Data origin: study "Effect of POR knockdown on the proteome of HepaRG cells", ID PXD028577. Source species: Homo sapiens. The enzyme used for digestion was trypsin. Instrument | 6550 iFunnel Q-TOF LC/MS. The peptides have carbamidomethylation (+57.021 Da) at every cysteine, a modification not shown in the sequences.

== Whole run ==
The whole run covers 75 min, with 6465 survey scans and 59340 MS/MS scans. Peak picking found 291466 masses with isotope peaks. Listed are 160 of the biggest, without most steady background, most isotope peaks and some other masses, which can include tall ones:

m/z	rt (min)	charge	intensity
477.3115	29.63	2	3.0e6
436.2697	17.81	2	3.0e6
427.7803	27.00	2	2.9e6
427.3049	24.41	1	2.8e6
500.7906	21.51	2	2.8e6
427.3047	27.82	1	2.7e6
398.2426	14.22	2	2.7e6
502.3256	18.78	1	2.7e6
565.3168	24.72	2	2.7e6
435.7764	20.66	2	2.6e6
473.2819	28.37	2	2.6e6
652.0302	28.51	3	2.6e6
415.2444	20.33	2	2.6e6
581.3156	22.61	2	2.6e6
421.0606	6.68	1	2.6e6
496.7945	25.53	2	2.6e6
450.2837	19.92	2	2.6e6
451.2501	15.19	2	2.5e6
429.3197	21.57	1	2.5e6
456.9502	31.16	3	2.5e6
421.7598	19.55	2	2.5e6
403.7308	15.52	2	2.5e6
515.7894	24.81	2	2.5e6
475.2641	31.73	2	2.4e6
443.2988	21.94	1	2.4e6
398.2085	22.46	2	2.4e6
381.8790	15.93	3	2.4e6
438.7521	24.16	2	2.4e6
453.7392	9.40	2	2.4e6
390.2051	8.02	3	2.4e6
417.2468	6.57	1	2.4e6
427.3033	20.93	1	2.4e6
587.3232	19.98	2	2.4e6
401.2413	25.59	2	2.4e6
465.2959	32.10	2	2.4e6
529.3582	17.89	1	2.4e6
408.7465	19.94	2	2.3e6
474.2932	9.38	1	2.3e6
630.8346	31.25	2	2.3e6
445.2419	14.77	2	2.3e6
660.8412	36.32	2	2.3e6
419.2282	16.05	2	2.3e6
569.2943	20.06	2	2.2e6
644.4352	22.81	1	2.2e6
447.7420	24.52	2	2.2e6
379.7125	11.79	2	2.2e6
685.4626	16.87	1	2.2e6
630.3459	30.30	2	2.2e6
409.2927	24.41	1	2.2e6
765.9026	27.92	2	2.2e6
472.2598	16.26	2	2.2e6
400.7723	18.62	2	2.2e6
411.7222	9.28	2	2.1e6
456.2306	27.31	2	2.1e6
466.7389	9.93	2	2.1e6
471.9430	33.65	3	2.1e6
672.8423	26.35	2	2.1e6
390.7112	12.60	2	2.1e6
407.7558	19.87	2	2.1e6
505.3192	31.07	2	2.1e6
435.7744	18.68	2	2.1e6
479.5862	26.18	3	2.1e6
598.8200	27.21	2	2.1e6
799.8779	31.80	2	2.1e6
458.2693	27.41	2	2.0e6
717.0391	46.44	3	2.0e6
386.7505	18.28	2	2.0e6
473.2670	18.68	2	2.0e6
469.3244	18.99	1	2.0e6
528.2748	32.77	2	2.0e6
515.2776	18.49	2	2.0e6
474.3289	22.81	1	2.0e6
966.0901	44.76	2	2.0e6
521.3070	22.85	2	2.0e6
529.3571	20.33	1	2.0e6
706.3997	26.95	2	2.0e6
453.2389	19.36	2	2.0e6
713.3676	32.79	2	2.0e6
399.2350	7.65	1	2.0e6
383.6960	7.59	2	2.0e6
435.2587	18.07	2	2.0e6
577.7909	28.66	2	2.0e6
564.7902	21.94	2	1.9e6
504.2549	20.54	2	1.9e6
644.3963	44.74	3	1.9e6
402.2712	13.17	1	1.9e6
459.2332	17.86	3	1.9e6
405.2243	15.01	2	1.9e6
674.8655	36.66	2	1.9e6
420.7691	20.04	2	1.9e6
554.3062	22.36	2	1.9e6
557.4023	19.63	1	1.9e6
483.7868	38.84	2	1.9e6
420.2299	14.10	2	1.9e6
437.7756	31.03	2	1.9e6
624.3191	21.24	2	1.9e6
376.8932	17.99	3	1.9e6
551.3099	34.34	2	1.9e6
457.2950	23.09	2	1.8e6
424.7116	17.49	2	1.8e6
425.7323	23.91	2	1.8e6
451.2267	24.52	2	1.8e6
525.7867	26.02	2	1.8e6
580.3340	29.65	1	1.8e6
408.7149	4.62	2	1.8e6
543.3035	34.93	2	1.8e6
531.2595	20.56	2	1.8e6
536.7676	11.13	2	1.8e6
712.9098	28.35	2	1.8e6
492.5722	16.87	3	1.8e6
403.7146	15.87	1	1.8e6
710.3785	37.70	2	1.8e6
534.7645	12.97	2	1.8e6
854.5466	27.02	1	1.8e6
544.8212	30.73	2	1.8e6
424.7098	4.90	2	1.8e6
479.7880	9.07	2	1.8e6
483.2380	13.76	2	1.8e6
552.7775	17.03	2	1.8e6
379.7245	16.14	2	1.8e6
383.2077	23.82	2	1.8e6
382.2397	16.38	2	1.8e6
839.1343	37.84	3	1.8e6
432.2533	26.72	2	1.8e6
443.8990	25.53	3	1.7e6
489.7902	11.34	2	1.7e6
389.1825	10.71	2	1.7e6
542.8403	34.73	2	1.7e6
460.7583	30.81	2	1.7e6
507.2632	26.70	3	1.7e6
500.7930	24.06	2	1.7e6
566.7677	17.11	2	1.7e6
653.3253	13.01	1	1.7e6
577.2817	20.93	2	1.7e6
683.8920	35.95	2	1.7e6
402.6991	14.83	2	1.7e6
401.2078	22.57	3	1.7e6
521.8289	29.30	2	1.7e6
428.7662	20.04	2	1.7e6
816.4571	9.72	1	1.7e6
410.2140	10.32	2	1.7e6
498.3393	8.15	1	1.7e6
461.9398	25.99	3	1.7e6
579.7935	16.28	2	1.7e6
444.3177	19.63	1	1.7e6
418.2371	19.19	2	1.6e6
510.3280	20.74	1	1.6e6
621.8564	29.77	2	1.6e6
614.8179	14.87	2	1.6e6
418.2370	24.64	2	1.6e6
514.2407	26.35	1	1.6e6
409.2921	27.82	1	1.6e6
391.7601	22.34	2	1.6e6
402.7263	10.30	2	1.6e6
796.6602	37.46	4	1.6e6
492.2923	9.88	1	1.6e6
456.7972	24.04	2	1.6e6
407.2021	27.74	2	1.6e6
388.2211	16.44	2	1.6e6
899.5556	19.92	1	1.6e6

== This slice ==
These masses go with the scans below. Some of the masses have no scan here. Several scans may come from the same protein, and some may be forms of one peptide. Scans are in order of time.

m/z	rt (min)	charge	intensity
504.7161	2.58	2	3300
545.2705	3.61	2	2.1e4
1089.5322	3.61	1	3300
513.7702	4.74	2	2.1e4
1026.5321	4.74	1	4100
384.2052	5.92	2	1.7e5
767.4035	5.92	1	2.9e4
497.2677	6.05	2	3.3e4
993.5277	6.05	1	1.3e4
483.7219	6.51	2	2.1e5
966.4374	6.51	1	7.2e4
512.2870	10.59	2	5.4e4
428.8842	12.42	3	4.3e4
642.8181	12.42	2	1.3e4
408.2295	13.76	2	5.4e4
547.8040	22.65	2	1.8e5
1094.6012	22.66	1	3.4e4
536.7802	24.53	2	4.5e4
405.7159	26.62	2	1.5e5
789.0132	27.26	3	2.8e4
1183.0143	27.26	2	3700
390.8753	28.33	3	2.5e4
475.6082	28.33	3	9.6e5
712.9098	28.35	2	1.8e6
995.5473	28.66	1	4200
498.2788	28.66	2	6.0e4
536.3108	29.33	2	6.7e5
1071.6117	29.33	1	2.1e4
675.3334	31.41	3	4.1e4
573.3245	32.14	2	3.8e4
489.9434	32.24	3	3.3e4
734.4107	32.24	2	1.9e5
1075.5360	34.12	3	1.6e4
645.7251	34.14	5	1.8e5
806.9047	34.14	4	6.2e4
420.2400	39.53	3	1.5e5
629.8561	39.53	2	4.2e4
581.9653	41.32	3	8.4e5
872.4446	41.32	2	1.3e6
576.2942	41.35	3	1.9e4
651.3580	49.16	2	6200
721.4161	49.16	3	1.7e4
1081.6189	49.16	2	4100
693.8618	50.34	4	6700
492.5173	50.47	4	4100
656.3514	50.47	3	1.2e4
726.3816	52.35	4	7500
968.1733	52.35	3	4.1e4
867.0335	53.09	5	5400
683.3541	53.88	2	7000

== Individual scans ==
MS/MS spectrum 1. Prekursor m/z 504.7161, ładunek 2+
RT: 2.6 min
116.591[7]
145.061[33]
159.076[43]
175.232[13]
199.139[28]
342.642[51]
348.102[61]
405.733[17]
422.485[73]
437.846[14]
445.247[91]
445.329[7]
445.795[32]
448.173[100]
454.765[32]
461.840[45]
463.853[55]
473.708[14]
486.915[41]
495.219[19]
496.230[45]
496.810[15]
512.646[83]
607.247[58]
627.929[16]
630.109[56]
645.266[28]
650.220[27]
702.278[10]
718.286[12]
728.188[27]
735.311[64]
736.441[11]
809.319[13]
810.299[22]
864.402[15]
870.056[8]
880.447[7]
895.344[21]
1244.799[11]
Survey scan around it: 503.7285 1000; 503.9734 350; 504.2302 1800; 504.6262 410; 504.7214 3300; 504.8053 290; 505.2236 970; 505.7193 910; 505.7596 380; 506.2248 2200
Possible sequences:
- LCQNEGCK (very high, 99%)
From: Microsomal triglyceride transfer protein large subunit (MTTP, P55157)
Peaks accounted for:
y7++: 448.173
y6+: 735.311
y5+: 607.247
b5+: 645.266
y7+: 895.344
y6-NH3+: 718.286
b6+: 702.278

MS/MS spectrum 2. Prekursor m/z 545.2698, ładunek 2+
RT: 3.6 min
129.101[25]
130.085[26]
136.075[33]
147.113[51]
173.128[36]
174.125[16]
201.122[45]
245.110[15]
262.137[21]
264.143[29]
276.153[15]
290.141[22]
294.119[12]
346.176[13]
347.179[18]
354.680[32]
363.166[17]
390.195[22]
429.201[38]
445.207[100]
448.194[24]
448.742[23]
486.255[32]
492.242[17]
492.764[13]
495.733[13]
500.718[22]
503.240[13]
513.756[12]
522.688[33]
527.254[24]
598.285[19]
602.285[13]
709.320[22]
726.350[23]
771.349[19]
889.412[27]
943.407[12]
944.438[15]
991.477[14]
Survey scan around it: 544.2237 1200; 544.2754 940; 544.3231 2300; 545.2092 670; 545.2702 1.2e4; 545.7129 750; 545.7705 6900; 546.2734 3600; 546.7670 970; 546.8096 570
Possible sequences:
- VTYQAHQDK (very high, 99%)
From: Microsomal triglyceride transfer protein large subunit (MTTP, P55157)
Peaks accounted for:
y7++: 445.207
y1+: 147.113
b2+: 201.122
a2+: 173.128
immonium Y: 136.075
y7+: 889.412
y1-NH3+: 130.085
y1-H2O+: 129.101
y4+: 527.254
y6+: 726.350
y6-NH3+: 709.320
y3+: 390.195
y2+: 262.137
y5+: 598.285
b4+: 492.242
int. YQA: 363.166
y2-NH3+: 245.110
b3-H2O+: 346.176
y8++: 495.733
b8+: 943.407

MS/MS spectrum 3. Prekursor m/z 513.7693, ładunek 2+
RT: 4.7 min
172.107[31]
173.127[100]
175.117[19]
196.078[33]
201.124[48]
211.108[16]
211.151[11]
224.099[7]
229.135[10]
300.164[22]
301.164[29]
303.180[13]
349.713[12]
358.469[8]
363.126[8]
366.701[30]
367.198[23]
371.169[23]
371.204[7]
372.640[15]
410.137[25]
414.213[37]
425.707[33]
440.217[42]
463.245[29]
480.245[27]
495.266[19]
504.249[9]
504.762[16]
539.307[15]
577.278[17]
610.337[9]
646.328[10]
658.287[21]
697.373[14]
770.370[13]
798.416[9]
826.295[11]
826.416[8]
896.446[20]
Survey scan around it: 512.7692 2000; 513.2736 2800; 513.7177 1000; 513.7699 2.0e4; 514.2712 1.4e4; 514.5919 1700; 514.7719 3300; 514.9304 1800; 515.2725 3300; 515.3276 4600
Possible sequences:
- TVESAHVQR (very high, 99%)
From: Aromatic-L-amino-acid decarboxylase (DDC, P20711)
Peaks accounted for:
a2+: 173.127
b2+: 201.124
y8++: 463.245
y1+: 175.117
prec-H2O++: 504.762
y4+: 539.307
y6+: 697.373
y2+: 303.180
y5+: 610.337
y7+: 826.416

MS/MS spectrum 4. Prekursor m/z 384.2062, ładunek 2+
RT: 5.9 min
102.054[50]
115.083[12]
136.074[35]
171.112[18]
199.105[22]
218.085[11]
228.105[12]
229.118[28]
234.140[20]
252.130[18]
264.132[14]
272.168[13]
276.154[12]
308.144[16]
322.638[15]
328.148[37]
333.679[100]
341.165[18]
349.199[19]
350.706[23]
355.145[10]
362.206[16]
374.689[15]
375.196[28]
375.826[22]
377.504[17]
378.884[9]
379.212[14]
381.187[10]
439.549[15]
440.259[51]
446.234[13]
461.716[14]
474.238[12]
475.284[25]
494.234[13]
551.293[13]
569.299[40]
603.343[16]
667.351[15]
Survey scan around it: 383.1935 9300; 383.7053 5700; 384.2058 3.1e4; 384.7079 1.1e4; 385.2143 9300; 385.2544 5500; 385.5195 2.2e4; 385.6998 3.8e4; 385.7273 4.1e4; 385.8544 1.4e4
Possible sequences:
- TPEPAPR (very high, 98%)
From: Septin-9 (SEPTIN9, Q9UHD8) (or a close relative)
Peaks accounted for:
y6++: 333.679
y4+: 440.259
immonium E: 102.054
y5+: 569.299
b3+: 328.148
prec-H2O++: 375.196
b2+: 199.105
a2+: 171.112
y2+: 272.168
y5-H2O+: 551.293
y5-H2O++: 276.154

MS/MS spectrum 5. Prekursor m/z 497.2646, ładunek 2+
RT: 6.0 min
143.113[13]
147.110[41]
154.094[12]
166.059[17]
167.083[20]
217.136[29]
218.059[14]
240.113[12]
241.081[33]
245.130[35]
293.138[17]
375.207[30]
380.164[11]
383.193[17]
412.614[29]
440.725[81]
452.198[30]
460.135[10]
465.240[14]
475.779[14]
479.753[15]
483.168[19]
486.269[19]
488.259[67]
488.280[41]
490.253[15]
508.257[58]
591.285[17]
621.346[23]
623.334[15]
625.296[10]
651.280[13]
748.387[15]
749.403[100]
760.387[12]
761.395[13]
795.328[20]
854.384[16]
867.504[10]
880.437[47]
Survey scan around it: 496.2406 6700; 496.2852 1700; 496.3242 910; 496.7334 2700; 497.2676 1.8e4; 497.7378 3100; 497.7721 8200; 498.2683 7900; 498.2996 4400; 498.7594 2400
Possible sequences:
- IMQLHHSK (high, 90%)
From: Superoxide dismutase [Mn], mitochondrial (SOD2, P04179)
Peaks accounted for:
y6+: 749.403
y7++: 440.725
prec-H2O++: 488.259
y4+: 508.257
y7+: 880.437
y1+: 147.110
b2+: 245.130
y6++: 375.207
a2+: 217.136
y5+: 621.346
b4+: 486.269
b5+: 623.334
y4-H2O+: 490.253
b6+: 760.387

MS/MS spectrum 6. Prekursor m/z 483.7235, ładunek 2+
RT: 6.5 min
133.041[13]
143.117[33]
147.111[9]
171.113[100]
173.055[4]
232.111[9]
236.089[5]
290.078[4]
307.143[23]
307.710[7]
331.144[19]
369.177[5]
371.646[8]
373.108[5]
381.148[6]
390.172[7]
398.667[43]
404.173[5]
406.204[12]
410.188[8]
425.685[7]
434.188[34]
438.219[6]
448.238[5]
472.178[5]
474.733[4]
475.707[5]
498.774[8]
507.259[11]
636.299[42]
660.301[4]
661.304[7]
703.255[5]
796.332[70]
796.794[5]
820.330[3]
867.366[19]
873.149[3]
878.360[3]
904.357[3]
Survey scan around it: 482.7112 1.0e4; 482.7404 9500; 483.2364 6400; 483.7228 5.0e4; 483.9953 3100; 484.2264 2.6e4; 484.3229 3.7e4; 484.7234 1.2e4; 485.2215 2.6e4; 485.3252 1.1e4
Possible sequences:
- VACETVCK (very high, 99%)
From: S-adenosylmethionine synthase isoform type-1 (MAT1A, Q00266)
Peaks accounted for:
b2+: 171.113
y6+: 796.332
y6++: 398.667
y5+: 636.299
y7++: 434.188
a2+: 143.117
y2+: 307.143
y7+: 867.366
b3+: 331.144
y4+: 507.259
y1+: 147.111
b6+: 660.301
int. CE: 290.078
b7+: 820.330

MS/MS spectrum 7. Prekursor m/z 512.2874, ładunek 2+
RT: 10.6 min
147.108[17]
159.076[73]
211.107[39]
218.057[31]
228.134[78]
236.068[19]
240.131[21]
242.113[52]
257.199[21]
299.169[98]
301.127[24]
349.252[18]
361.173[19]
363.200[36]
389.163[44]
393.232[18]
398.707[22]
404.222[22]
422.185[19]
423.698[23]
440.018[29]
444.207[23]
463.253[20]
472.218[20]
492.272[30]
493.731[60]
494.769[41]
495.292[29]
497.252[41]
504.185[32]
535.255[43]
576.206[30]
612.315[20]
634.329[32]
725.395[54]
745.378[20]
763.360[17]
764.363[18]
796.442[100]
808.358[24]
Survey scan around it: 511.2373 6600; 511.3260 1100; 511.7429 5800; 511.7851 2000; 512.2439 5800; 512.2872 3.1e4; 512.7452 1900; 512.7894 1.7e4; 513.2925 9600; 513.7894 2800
Possible sequences:
- VQALHATGAR (low, 60%)
From: L-xylulose reductase (DCXR, Q7Z4W1), if the peptide is right
Peaks accounted for:
y8+: 796.442
b3+: 299.169
b2+: 228.134
y7+: 725.395
b2-NH3+: 211.107
y7++: 363.200
y4+: 404.222
y6+: 612.315

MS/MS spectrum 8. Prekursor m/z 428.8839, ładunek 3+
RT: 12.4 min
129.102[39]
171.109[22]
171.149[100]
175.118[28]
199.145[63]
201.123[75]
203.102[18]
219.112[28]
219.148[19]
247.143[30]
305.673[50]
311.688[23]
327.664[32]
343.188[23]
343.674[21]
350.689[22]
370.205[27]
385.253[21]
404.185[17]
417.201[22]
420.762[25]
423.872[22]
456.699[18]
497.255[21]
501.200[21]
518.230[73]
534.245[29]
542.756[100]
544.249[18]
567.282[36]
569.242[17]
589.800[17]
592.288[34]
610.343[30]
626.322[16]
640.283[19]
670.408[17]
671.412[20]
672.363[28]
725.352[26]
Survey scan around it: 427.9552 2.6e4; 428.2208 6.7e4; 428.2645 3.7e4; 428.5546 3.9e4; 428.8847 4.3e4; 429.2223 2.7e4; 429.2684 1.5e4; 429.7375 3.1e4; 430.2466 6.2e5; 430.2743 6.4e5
Possible sequences:
- GHTTGLSLNNDR (high, 90%)
From: Microsomal triglyceride transfer protein large subunit (MTTP, P55157)
Peaks accounted for:
y4+: 518.230
b6+: 567.282
b7++: 327.664
y1+: 175.118
y4-NH3+: 501.200
y3+: 404.185

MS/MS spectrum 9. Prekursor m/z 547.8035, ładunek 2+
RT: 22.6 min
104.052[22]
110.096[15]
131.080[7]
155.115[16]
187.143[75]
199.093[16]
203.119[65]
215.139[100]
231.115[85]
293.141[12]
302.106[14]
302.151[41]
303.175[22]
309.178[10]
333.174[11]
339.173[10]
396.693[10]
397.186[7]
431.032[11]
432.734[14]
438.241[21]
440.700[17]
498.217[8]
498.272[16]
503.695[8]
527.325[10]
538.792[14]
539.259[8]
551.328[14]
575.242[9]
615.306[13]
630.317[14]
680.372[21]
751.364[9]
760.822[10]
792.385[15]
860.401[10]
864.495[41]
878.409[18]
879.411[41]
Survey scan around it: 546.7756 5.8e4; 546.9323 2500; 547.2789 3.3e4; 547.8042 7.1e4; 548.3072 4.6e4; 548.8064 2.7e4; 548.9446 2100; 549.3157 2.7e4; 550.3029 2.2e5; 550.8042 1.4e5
Possible sequences:
- VMALELGPHK (very high, 99%)
From: L-xylulose reductase (DCXR, Q7Z4W1)
Peaks accounted for:
b2+: 231.115
a2+: 203.119
y8+: 864.495
b3+: 302.151
immonium M: 104.052
y4+: 438.241
y6+: 680.372
y9++: 498.272
y5+: 551.328
prec-H2O++: 538.792

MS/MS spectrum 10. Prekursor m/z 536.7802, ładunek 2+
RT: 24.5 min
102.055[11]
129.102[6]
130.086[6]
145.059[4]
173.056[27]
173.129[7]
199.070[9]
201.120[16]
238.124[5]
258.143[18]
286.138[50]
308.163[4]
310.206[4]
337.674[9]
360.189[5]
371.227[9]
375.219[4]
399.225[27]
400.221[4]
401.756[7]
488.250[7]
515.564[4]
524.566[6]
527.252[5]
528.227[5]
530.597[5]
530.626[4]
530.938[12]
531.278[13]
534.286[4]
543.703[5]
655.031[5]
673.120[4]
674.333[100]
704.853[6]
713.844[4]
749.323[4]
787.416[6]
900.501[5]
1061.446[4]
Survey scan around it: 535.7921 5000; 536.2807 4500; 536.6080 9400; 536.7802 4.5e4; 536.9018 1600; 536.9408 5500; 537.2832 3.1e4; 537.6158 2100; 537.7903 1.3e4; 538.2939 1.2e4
Possible sequences:
- VDALDHFQK (very low, 25%)
From: DNA nucleotidylexotransferase (DNTT, P04053), if the peptide is right
Peaks accounted for:
y5+: 674.333
b3+: 286.138
b4+: 399.225
a3+: 258.143
a4+: 371.227
y1-H2O+: 129.102
y1-NH3+: 130.086
y6+: 787.416

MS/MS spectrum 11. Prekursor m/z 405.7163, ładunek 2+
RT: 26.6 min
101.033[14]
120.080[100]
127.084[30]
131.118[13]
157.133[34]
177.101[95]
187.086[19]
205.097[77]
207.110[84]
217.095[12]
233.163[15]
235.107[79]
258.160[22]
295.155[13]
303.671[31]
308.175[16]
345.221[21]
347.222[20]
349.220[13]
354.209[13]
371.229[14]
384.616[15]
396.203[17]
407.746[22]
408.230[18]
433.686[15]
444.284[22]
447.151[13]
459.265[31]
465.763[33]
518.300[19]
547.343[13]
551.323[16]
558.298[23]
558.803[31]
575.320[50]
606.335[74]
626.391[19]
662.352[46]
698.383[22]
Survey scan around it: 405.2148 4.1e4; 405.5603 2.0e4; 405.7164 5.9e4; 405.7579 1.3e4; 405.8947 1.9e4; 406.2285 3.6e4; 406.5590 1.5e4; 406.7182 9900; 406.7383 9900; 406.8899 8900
Possible sequences:
- GFFNGLR (moderate, 75%)
From: Dehydrogenase/reductase SDR family member 7 (DHRS7, Q9Y394), if the peptide is right
Peaks accounted for:
immonium F: 120.080
a2+: 177.101
b2+: 205.097
y5+: 606.335
y4+: 459.265
y5++: 303.671
y3+: 345.221
b2-H2O+: 187.086
y5-NH3++: 295.155

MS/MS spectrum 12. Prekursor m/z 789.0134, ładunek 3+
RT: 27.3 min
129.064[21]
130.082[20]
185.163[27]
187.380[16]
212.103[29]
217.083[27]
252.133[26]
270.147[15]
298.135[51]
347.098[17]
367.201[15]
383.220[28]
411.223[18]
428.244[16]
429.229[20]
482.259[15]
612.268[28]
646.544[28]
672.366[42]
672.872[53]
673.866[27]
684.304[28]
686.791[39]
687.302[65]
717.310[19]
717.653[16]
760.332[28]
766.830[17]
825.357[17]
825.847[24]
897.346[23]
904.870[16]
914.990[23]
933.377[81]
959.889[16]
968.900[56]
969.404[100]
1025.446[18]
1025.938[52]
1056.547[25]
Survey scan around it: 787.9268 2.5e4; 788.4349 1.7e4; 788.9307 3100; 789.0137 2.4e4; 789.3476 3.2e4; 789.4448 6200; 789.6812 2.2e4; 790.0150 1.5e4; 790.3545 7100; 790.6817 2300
Possible sequences:
- ESVLAGCEFPLHQENSEMCK (high, 90%)
From: Microsomal triglyceride transfer protein large subunit (MTTP, P55157)
Peaks accounted for:
y16++ 13C: 969.404
y15++: 933.377
y16++: 968.900
b3-H2O+: 298.135
y11++: 686.791
y12++: 760.332
b2+: 217.083
y7+: 897.346
b4+: 429.229
b7+: 717.310
b4-H2O+: 411.223
y17++: 1025.446
int. GCE: 347.098
y14++: 904.870
y16-H2O++: 959.889
b5-H2O+: 482.259

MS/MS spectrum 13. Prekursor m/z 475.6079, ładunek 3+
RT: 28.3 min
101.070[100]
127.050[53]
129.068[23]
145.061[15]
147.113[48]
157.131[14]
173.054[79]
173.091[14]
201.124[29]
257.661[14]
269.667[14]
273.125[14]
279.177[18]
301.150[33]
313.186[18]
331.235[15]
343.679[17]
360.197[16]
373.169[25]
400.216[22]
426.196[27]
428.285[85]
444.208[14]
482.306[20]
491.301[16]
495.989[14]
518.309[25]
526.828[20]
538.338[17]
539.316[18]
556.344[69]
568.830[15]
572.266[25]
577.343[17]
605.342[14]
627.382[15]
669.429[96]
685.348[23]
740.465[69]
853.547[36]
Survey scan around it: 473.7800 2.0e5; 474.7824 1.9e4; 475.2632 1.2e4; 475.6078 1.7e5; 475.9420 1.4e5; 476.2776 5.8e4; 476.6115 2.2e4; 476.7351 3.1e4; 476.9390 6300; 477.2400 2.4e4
Possible sequences:
- GDVTAQIALQPALK (very high, 99%)
From: Superoxide dismutase [Mn], mitochondrial (SOD2, P04179)
Peaks accounted for:
immonium Q: 101.070
y6+: 669.429
y4+: 428.285
b2+: 173.054
y5+: 556.344
y7+: 740.465
y1+: 147.113
y8+: 853.547
int. TAQ: 301.150
int. VT: 201.124
b5-H2O+: 426.196
b6+: 572.266
y10-NH3++: 518.309
b4+: 373.169
b7+: 685.348
int. VTAQ: 400.216
y10++: 526.828
int. AQI: 313.186
y5-NH3+: 539.316
y11++: 577.343
y9++: 491.301
y3+: 331.235
y11-NH3++: 568.830
a2+: 145.061
int. TA: 173.091
b5+: 444.208

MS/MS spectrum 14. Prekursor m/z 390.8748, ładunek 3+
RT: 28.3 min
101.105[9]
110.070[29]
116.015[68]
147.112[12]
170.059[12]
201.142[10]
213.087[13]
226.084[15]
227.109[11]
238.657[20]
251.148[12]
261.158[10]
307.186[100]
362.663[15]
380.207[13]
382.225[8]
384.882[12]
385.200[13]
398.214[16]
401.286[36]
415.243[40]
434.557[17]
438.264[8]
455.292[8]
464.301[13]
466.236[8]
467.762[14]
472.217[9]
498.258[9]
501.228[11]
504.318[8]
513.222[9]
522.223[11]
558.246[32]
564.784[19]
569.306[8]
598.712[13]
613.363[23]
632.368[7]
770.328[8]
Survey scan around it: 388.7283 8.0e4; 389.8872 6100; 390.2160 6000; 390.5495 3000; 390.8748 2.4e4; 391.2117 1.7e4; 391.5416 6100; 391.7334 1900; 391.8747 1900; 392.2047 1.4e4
Possible sequences:
- HLFCPDLLR (high, 95%)
From: Peroxisomal 2,4-dienoyl-CoA reductase [(3E)-enoyl-CoA-producing] (DECR2, Q9NUI1)
Peaks accounted for:
y5++: 307.186
y3+: 401.286
b4+: 558.246
immonium H: 110.070
y5+: 613.363
b3+: 398.214
prec-NH3+++: 385.200
b3-H2O+: 380.207
b2+: 251.148
b6+: 770.328

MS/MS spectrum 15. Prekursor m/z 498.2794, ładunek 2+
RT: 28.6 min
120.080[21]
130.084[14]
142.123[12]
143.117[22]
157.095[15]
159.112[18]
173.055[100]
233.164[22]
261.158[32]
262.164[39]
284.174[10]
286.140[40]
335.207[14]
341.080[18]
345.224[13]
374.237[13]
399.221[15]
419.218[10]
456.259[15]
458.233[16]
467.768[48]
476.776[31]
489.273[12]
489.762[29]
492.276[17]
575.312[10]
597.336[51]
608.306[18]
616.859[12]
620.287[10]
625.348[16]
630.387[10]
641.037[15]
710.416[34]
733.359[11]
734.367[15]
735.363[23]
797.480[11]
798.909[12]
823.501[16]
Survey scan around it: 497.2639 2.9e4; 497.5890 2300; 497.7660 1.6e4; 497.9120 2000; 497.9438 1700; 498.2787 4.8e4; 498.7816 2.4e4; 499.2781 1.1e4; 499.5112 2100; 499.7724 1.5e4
Possible sequences:
- (carb)-ELLDVVHK (high, 90%)
From: S-adenosylmethionine synthase isoform type-1 (MAT1A, Q00266)
Peaks accounted for:
b1+: 173.055
y5+: 597.336
b2+: 286.140
y6+: 710.416
prec-NH3++: 489.762
y7+: 823.501
b3+: 399.221
y1-NH3+: 130.084
prec-H2O++: 489.273
y2+: 284.174

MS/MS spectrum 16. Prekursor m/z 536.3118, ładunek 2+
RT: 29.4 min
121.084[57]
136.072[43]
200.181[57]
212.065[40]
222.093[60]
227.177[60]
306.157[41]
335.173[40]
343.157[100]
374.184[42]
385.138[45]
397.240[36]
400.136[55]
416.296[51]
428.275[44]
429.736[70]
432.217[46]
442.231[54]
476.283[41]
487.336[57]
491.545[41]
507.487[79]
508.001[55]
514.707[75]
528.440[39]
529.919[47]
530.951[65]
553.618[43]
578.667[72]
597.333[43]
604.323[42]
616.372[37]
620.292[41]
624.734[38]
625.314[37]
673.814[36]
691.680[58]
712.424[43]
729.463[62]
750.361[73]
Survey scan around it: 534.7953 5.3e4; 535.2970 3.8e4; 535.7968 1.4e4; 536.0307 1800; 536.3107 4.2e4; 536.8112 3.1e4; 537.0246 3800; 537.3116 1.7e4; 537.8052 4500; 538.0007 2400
Possible sequences:
- (carb)-GELLEAIKR (high, 85%)
From: Superoxide dismutase [Mn], mitochondrial (SOD2, P04179)
Peaks accounted for:
b3+: 343.157
y6+: 729.463
y4+: 487.336
y3+: 416.296
y6-NH3+: 712.424
b2-H2O+: 212.065
y5+: 616.372

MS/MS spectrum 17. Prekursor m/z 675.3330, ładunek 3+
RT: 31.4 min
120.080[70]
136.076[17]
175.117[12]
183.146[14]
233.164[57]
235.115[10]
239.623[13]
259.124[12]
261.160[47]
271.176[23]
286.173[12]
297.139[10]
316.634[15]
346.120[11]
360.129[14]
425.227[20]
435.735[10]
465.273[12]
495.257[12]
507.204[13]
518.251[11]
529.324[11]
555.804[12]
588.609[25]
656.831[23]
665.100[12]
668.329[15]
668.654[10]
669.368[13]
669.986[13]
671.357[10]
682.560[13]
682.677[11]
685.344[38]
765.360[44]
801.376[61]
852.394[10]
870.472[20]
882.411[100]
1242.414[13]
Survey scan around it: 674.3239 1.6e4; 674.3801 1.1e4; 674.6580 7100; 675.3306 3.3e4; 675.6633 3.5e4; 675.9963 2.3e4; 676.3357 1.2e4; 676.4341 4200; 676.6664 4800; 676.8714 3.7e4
Possible sequences:
- FLYACGFASHPNEELLR (high, 90%)
From: Microsomal triglyceride transfer protein large subunit (MTTP, P55157)
Peaks accounted for:
y15++: 882.411
immonium F: 120.080
a2+: 233.164
b2+: 261.160
y13++: 765.360
y12++: 685.344
y15+++: 588.609
y11++: 656.831
y2-NH3+: 271.176
y7+: 870.472
immonium Y: 136.076
b4+: 495.257
y1+: 175.117
y7++: 435.735

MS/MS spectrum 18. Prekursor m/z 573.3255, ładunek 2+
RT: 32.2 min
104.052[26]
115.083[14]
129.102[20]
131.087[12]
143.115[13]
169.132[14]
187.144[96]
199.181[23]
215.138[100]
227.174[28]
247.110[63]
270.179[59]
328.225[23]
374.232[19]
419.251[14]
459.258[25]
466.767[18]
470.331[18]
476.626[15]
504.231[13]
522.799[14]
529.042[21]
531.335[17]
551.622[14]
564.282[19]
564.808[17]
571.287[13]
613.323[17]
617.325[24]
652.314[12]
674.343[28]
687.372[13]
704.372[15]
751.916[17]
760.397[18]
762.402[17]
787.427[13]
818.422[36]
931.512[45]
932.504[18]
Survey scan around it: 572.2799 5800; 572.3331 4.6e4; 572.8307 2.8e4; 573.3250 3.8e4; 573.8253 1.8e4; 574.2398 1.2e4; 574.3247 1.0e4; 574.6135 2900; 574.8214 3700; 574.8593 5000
Possible sequences:
- TILMCGPLIK (very high, 99%)
From: Proline-, glutamic acid- and leucine-rich protein 1 (PELP1, Q8IZL8)
Peaks accounted for:
b2+: 215.138
a2+: 187.144
y8+: 931.512
y7+: 818.422
int. IL: 227.174
immonium M: 104.052
b4+: 459.258
b3+: 328.225
int. IL-CO: 199.181
y1-H2O+: 129.102
y4+: 470.331
prec-NH3++: 564.808
y9++: 522.799
y6+: 687.372

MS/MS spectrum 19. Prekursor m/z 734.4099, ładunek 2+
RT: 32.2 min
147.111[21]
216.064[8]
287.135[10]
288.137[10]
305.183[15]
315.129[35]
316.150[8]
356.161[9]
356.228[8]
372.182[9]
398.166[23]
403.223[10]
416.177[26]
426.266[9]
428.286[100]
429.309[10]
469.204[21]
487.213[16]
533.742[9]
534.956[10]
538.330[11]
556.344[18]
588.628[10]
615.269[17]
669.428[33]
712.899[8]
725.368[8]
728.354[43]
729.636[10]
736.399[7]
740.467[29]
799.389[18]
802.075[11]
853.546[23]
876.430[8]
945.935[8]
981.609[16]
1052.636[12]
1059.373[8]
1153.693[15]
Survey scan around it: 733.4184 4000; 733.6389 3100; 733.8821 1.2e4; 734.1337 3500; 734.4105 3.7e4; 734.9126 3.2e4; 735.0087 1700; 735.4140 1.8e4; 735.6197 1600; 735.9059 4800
Compared with scan 13, this peptide measures about 43.00 Da heavier. Shared peaks include that scan's y1+, y4+, y5+, y6+, y7+ and y8+. Moved by the same mass: scan 13's b2+ to 216.064, b4+ to 416.177, b5+ to 487.213, b6+ to 615.269, b7+ to 728.354.
Possible sequences:
- (carb)-GDVTAQIALQPALK (high, 90%)
From: Superoxide dismutase [Mn], mitochondrial (SOD2, P04179)
Peaks accounted for:
y4+: 428.286
b7+: 728.354
b3+: 315.129
y6+: 669.428
y7+: 740.467
b4+: 416.177
b4-H2O+: 398.166
y8+: 853.546
y1+: 147.111
b5-H2O+: 469.204
b8+: 799.389
y5+: 556.344
b6+: 615.269
b5+: 487.213
y9+: 981.609
y11+: 1153.693
y10+: 1052.636
a3+: 287.135
int. QIAL: 426.266
b2+: 216.064
int. DVT: 316.150

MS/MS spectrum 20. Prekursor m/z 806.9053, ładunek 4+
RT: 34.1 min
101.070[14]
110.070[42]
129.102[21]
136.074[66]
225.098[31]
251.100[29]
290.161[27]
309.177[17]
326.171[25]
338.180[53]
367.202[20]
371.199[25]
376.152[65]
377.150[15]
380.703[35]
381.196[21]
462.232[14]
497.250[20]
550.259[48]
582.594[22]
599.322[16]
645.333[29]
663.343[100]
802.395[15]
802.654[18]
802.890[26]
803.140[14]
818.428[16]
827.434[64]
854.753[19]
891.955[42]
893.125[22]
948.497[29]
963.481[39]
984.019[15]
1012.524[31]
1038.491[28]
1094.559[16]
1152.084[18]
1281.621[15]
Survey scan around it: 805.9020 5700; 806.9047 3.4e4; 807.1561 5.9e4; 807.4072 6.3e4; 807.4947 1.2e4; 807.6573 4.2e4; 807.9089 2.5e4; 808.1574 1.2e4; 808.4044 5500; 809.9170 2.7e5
Possible sequences:
- HSLPDLPYDYGALEPHINAQIMQLHHSK (high, 90%)
From: Superoxide dismutase [Mn], mitochondrial (SOD2, P04179)
Peaks accounted for:
b6+: 663.343
immonium Y: 136.074
int. PYD: 376.152
y14++: 827.434
b3+: 338.180
b5+: 550.259
y15++: 891.955
immonium H: 110.070
b7++: 380.703
y18++: 1012.524
b2+: 225.098
b6-H2O+: 645.333
y16++: 948.497
b9+: 1038.491
y3+: 371.199
int. LPD: 326.171
y1-H2O+: 129.102
y22+++: 854.753
prec-NH3++++: 802.654
y14-H2O++: 818.428
prec-H2O++++: 802.395
y17++: 984.019
y22++: 1281.621
b8++: 462.232
immonium Q: 101.070

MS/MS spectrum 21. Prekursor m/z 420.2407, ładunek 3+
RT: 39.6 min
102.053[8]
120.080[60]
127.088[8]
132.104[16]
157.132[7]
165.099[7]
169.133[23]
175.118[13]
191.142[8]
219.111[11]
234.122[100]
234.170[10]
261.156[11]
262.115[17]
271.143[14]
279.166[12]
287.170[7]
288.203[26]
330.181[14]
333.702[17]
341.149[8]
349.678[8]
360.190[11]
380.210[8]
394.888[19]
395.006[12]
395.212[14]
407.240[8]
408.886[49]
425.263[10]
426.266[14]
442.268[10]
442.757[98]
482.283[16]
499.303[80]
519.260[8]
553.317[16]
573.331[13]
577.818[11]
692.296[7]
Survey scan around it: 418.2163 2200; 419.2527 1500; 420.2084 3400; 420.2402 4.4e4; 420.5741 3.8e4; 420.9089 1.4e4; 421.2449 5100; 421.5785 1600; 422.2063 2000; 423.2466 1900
Possible sequences:
- NFLAFIQHLR (very high, 99%)
From: Microsomal triglyceride transfer protein large subunit (MTTP, P55157)
Peaks accounted for:
a2+: 234.122
y7++: 442.757
y8++: 499.303
immonium F: 120.080
y2+: 288.203
y5++: 333.702
b2+: 262.115
y4+: 553.317
y1+: 175.118
int. AF: 219.111
y3+: 425.263
y6++: 407.240

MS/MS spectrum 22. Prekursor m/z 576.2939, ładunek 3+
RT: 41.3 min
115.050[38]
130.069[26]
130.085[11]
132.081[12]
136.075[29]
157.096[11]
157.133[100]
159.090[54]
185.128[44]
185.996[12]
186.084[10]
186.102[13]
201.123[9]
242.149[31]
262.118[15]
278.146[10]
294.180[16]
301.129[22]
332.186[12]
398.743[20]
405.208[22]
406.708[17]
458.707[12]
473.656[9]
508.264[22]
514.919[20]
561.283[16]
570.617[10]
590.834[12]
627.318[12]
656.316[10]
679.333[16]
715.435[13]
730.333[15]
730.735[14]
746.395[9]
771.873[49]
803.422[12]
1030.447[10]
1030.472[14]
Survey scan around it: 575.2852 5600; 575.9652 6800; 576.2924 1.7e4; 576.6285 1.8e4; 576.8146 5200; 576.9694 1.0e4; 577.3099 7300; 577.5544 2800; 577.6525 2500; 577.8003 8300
Possible sequences:
- AIWNVINWEN(-nh3)VTER (very low, 30%)
From: Superoxide dismutase [Mn], mitochondrial (SOD2, P04179), if the peptide is right
Peaks accounted for:
a2+: 157.133
immonium W: 159.090
y12++: 771.873
b2+: 185.128
y3+: 405.208
y6+: 730.333
y7++: 458.707
y8+: 1030.447
prec-NH3+++: 570.617

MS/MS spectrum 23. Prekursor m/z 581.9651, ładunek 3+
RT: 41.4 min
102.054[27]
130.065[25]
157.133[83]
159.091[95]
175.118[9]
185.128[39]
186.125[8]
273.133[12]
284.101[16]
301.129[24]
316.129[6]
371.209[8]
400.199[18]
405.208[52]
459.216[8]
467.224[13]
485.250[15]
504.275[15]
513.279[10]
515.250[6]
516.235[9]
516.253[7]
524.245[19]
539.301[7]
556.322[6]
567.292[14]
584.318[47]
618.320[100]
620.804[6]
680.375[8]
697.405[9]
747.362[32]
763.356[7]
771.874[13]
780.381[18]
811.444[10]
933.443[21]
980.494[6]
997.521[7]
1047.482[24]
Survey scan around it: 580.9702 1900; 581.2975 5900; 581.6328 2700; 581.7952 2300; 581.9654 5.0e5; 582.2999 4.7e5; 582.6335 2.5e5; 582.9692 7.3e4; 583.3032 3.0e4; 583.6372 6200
Possible sequences:
- AIWNVINWENVTER (very high, 99%)
From: Superoxide dismutase [Mn], mitochondrial (SOD2, P04179)
Peaks accounted for:
y5+: 618.320
immonium W: 159.091
a2+: 157.133
y3+: 405.208
b5+: 584.318
b2+: 185.128
y6+: 747.362
immonium E: 102.054
int. WN: 301.129
y8+: 1047.482
y7+: 933.443
y8++: 524.245
y12++: 780.381
int. WNV: 400.199
b4+: 485.250
y4+: 504.275
b5-NH3+: 567.292
y7++: 467.224
y12-NH3++: 771.874
int. WN-CO: 273.133
b7+: 811.444
int. IWNV: 513.279
y1+: 175.118
b6+: 697.405
b6-NH3+: 680.375
b3+: 371.209
b8+: 997.521
a5+: 556.322
int. WE: 316.129
b8-NH3+: 980.494

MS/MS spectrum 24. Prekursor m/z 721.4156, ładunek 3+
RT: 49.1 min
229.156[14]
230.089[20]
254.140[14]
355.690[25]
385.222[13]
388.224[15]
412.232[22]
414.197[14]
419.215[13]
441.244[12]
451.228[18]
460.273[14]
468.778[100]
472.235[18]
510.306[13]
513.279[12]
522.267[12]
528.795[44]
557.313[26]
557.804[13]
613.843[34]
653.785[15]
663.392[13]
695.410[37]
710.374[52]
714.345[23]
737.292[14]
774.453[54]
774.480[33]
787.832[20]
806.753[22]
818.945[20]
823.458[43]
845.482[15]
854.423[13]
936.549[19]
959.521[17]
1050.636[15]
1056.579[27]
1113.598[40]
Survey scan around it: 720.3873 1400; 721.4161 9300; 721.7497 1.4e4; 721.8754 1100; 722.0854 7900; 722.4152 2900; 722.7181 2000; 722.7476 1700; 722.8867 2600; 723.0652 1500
Possible sequences:
- PTGGVGAVALLIGPNAPLIFER (high, 90%)
From: Hydroxymethylglutaryl-CoA synthase, cytoplasmic (HMGCS1, Q01581)
Peaks accounted for:
y6+: 774.453
b9+: 710.374
y9++: 528.795
b10+: 823.458
y10+: 1113.598
y11++: 613.843
y9+: 1056.579
y10++: 557.313
b11+: 936.549
y3+: 451.228
y8+: 959.521
y7+: 845.482
b7-H2O+: 522.267

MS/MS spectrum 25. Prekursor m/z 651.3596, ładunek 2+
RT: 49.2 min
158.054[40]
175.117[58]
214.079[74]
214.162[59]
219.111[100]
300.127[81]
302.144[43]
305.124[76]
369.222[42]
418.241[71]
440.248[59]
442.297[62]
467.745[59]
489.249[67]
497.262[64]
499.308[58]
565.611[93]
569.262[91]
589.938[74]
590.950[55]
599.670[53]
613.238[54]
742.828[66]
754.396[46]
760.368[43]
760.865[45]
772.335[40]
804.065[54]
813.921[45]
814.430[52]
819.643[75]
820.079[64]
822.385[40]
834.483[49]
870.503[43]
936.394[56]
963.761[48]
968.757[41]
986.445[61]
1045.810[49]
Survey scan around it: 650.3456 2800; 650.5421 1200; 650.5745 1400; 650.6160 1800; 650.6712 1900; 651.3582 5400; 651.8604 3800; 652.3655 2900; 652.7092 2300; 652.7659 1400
Possible sequences: not identified

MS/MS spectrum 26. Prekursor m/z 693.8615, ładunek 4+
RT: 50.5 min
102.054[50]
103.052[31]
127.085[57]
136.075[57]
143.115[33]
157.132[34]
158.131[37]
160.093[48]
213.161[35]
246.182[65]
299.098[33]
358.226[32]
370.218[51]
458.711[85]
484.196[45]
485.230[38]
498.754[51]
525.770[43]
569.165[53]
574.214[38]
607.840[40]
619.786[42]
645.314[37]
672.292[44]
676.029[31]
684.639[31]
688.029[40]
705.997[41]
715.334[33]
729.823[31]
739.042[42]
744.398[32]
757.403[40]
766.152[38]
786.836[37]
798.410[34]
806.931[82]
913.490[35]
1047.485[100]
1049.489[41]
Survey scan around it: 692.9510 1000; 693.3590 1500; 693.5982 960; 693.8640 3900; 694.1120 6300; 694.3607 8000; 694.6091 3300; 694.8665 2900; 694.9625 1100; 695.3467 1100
Possible sequences: none found

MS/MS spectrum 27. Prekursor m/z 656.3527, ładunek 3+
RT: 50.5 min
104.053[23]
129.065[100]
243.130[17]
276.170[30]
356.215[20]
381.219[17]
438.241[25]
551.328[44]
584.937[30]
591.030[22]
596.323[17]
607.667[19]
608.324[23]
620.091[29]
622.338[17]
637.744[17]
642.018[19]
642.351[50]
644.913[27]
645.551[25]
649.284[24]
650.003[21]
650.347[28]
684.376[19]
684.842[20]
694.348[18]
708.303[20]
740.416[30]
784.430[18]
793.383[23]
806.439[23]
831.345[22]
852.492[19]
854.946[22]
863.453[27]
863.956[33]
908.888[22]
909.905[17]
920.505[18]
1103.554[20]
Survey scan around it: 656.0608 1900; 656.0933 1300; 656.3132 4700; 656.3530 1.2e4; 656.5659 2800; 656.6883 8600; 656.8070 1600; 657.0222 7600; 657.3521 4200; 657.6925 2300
Possible sequences:
- GALDMLTK(carb)VMALELGPHK (very low, 30%)
From: L-xylulose reductase (DCXR, Q7Z4W1), if the peptide is right
Peaks accounted for:
b2+: 129.065
y5+: 551.328
y15++ 13C: 863.956
y5++: 276.170
y13++: 740.416
prec-H2O+++: 650.347
y15++: 863.453
y4+: 438.241
immonium M: 104.053
y15-NH3++: 854.946
int. LEL: 356.215
b10+: 1103.554
y3+: 381.219

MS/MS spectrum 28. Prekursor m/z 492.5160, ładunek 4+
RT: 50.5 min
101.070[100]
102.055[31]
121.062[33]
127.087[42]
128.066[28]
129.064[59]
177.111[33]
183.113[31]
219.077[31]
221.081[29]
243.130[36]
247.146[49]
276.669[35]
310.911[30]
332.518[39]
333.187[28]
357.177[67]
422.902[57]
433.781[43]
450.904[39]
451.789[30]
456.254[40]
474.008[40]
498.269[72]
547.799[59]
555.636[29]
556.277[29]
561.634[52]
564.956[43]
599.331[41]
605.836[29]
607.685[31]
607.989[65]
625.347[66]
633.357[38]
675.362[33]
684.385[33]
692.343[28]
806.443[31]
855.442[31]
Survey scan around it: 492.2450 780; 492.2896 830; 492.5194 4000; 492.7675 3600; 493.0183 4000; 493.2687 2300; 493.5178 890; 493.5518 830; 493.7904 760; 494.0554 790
Possible sequences:
- GALDMLTK(carb)VMALELGPHK (low, 40%)
From: L-xylulose reductase (DCXR, Q7Z4W1), if the peptide is right
Peaks accounted for:
a2+: 101.070
y9++: 498.269
b4+: 357.177
y10++: 547.799
b2+: 129.064
y12+++: 456.254
y9+++: 332.518
y11++: 633.357
y12-NH3++: 675.362
b8-H2O+: 855.442
immonium E: 102.055

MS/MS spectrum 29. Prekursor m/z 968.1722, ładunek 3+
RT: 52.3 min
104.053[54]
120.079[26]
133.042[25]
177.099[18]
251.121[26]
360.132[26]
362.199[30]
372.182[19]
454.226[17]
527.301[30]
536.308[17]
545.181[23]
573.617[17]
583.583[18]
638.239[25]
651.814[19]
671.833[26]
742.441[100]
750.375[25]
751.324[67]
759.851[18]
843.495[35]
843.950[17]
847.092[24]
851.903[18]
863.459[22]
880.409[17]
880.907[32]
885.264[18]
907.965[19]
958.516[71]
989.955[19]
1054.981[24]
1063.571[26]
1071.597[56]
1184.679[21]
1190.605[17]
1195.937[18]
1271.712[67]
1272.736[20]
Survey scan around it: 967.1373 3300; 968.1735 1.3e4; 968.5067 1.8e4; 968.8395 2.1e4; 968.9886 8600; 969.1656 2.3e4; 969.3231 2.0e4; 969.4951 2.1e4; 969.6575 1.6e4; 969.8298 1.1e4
Possible sequences:
- FMCAQLPNQVLESISIIDTPGILSGAK (high, 90%)
From: EH domain-containing protein 2 (EHD2, Q9NZN4)
Peaks accounted for:
y8+: 742.441
y10+: 958.516
y13+: 1271.712
b6+: 751.324
y11+: 1071.597
immonium M: 104.053
y9+: 843.495
y11-H2O++: 527.301
y4+: 362.199
a2+: 251.121
int. CAQ: 360.132
immonium F: 120.079
b5+: 638.239
immonium C(cam): 133.042
y12+: 1184.679
y11++: 536.308

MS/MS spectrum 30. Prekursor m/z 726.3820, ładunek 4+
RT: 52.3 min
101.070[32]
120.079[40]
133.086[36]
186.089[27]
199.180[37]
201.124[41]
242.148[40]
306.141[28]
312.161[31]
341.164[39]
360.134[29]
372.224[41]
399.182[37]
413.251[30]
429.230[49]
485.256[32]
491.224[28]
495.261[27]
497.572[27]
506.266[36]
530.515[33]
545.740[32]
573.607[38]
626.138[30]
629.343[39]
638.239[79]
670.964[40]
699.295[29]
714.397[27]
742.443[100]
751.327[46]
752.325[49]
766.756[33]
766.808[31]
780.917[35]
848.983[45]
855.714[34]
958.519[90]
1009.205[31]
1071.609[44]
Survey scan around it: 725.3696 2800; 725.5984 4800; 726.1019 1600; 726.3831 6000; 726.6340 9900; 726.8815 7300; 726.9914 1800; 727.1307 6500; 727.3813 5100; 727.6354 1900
Same neutral mass as scan 29, in a different charge state and at about the same time. The peaks in common include that scan's b5+, b6+, y8+, y10+ and y11+.
Possible sequences:
- FMCAQLPNQVLESISIIDTPGILSGAK (low, 60%)
From: EH domain-containing protein 2 (EHD2, Q9NZN4), if the peptide is right
Peaks accounted for:
y8+: 742.443
y10+: 958.519
b5+: 638.239
int. VLES: 429.230
b6+: 751.327
y17-NH3++: 848.983
y11+: 1071.609
y2-NH3+: 201.124
immonium F: 120.079
immonium Q: 101.070
y9-H2O++: 413.251
int. CAQ: 360.134

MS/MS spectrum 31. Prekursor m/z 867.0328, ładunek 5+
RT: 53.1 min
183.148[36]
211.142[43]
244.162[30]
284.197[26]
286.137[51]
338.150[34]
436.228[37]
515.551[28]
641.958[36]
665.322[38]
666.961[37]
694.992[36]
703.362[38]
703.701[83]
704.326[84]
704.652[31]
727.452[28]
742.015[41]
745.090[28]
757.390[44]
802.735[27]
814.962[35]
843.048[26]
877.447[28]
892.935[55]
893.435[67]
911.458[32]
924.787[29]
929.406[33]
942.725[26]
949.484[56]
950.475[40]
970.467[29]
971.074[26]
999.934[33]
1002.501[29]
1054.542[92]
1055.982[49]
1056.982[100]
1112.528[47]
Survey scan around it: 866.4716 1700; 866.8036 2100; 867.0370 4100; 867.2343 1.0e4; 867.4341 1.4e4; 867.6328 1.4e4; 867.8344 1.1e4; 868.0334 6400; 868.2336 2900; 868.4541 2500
Possible sequences:
- GHLQIAACPNQDPLQGTTGLIPLLGIDVWEHAYYLQYK with a potassium ion in place of a proton (+37.956 Da); the site is not settled (low, 40%)
From: Superoxide dismutase [Mn], mitochondrial (SOD2, P04179), if the peptide is right
Peaks accounted for:
y17++: 1054.542
y17+++ 13C: 703.701
y14++ 13C: 893.435
y15++: 949.484
y14++: 892.935
int. GID: 286.137
b20++: 1055.982
b21++: 1112.528
y17+++: 703.362
b4+: 436.228
y6+: 877.447
int. GLI: 284.197

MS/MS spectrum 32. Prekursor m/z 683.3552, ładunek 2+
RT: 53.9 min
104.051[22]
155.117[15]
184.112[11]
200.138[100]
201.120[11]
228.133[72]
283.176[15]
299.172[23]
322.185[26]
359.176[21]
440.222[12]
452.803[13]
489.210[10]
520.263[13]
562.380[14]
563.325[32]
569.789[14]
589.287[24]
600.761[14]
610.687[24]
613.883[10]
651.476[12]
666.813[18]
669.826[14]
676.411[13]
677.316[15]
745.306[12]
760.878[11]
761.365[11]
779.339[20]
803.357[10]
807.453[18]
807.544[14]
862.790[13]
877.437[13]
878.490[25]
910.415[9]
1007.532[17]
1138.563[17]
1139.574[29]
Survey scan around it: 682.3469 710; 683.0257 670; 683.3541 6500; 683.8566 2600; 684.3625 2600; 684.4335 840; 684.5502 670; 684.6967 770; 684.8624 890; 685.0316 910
Possible sequences:
- NIMEAMLQLFR (very high, 99%)
From: Golgi-specific brefeldin A-resistance guanine nucleotide exchange factor 1 (GBF1, Q92538)
Peaks accounted for:
a2+: 200.138
b2+: 228.133
y4+: 563.325
y2+: 322.185
y7+: 878.490
immonium M: 104.051
b3+: 359.176
y6+: 807.453
y8+: 1007.532
y9+: 1138.563
y9++: 569.789
y5+: 676.411

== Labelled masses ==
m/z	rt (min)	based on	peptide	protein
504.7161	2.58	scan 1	LCQNEGCK	MTTP
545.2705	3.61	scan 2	VTYQAHQDK	MTTP
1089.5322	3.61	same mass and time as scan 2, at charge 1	VTYQAHQDK	MTTP
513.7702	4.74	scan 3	TVESAHVQR	DDC
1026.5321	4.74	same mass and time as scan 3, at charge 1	TVESAHVQR	DDC
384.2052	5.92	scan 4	TPEPAPR	SEPTIN9 (or a close relative)
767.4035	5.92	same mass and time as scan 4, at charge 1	TPEPAPR	SEPTIN9 (or a close relative)
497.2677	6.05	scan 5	IMQLHHSK	SOD2
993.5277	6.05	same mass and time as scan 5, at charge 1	IMQLHHSK	SOD2
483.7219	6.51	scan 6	VACETVCK	MAT1A
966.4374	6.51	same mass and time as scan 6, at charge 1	VACETVCK	MAT1A
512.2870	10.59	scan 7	VQALHATGAR (uncertain)	DCXR, if the peptide is right
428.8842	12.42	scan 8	GHTTGLSLNNDR	MTTP
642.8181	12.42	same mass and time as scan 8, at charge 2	GHTTGLSLNNDR	MTTP
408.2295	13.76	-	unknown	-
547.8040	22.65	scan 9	VMALELGPHK	DCXR
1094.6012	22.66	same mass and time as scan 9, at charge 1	VMALELGPHK	DCXR
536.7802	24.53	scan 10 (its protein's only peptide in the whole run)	VDALDHFQK (only a guess)	DNTT, if the peptide is right (rests on one peptide)
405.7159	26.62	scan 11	GFFNGLR (uncertain)	DHRS7, if the peptide is right
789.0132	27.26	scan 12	ESVLAGCEFPLHQENSEMCK	MTTP
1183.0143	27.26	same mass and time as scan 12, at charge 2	ESVLAGCEFPLHQENSEMCK	MTTP
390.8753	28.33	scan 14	HLFCPDLLR	DECR2
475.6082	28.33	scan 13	GDVTAQIALQPALK	SOD2
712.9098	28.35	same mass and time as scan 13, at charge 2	GDVTAQIALQPALK	SOD2
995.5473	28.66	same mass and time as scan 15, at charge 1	(carb)-ELLDVVHK	MAT1A
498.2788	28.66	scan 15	(carb)-ELLDVVHK	MAT1A
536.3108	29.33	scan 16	(carb)-GELLEAIKR	SOD2
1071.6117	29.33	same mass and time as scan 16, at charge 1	(carb)-GELLEAIKR	SOD2
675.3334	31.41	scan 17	FLYACGFASHPNEELLR	MTTP
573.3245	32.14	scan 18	TILMCGPLIK	PELP1
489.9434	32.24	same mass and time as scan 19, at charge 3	(carb)-GDVTAQIALQPALK	SOD2
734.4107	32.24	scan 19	(carb)-GDVTAQIALQPALK	SOD2
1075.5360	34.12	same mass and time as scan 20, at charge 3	HSLPDLPYDYGALEPHINAQIMQLHHSK	SOD2
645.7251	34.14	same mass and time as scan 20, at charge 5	HSLPDLPYDYGALEPHINAQIMQLHHSK	SOD2
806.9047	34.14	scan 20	HSLPDLPYDYGALEPHINAQIMQLHHSK	SOD2
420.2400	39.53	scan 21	NFLAFIQHLR	MTTP
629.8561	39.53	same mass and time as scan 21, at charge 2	NFLAFIQHLR	MTTP
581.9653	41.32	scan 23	AIWNVINWENVTER	SOD2
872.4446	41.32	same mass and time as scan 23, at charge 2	AIWNVINWENVTER	SOD2
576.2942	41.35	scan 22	AIWNVINWEN(-nh3)VTER (only a guess)	SOD2, if the peptide is right
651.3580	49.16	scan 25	unknown	-
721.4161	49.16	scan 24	PTGGVGAVALLIGPNAPLIFER	HMGCS1
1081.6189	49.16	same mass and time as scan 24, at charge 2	PTGGVGAVALLIGPNAPLIFER	HMGCS1
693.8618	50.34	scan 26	unknown	-
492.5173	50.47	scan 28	GALDMLTK(carb)VMALELGPHK (only a guess)	DCXR, if the peptide is right
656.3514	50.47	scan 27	GALDMLTK(carb)VMALELGPHK (only a guess)	DCXR, if the peptide is right
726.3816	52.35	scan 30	FMCAQLPNQVLESISIIDTPGILSGAK (uncertain)	EHD2, if the peptide is right
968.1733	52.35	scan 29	FMCAQLPNQVLESISIIDTPGILSGAK	EHD2
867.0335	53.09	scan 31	GHLQIAACPNQDPLQGTTGLIPLLGIDVWEHAYYLQYK, carrying a potassium ion in place of a proton (+37.956 Da) at an undetermined site (only a guess)	SOD2, if the peptide is right
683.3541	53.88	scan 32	NIMEAMLQLFR	GBF1

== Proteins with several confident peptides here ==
- Scans 1, 2, 8, 12, 17 and 21: 6 peptides of Microsomal triglyceride transfer protein large subunit (MTTP, P55157). These scans cover residues 21-32, 176-184, 328-337, 393-409, 439-446 and 860-879 of its 894 residues.
- Scans 5, 13, 16, 19, 20 and 23: 5 peptides of Superoxide dismutase [Mn], mitochondrial (SOD2, P04179). These scans cover residues 26-53, 76-89, 115-123 and 203-216 of its 222 residues. Scans 22 and 31 may belong here too.
- Scans 6 and 15: 2 peptides of S-adenosylmethionine synthase isoform type-1 (MAT1A, Q00266). These scans cover residues 54-61 and 344-351 of its 395 residues.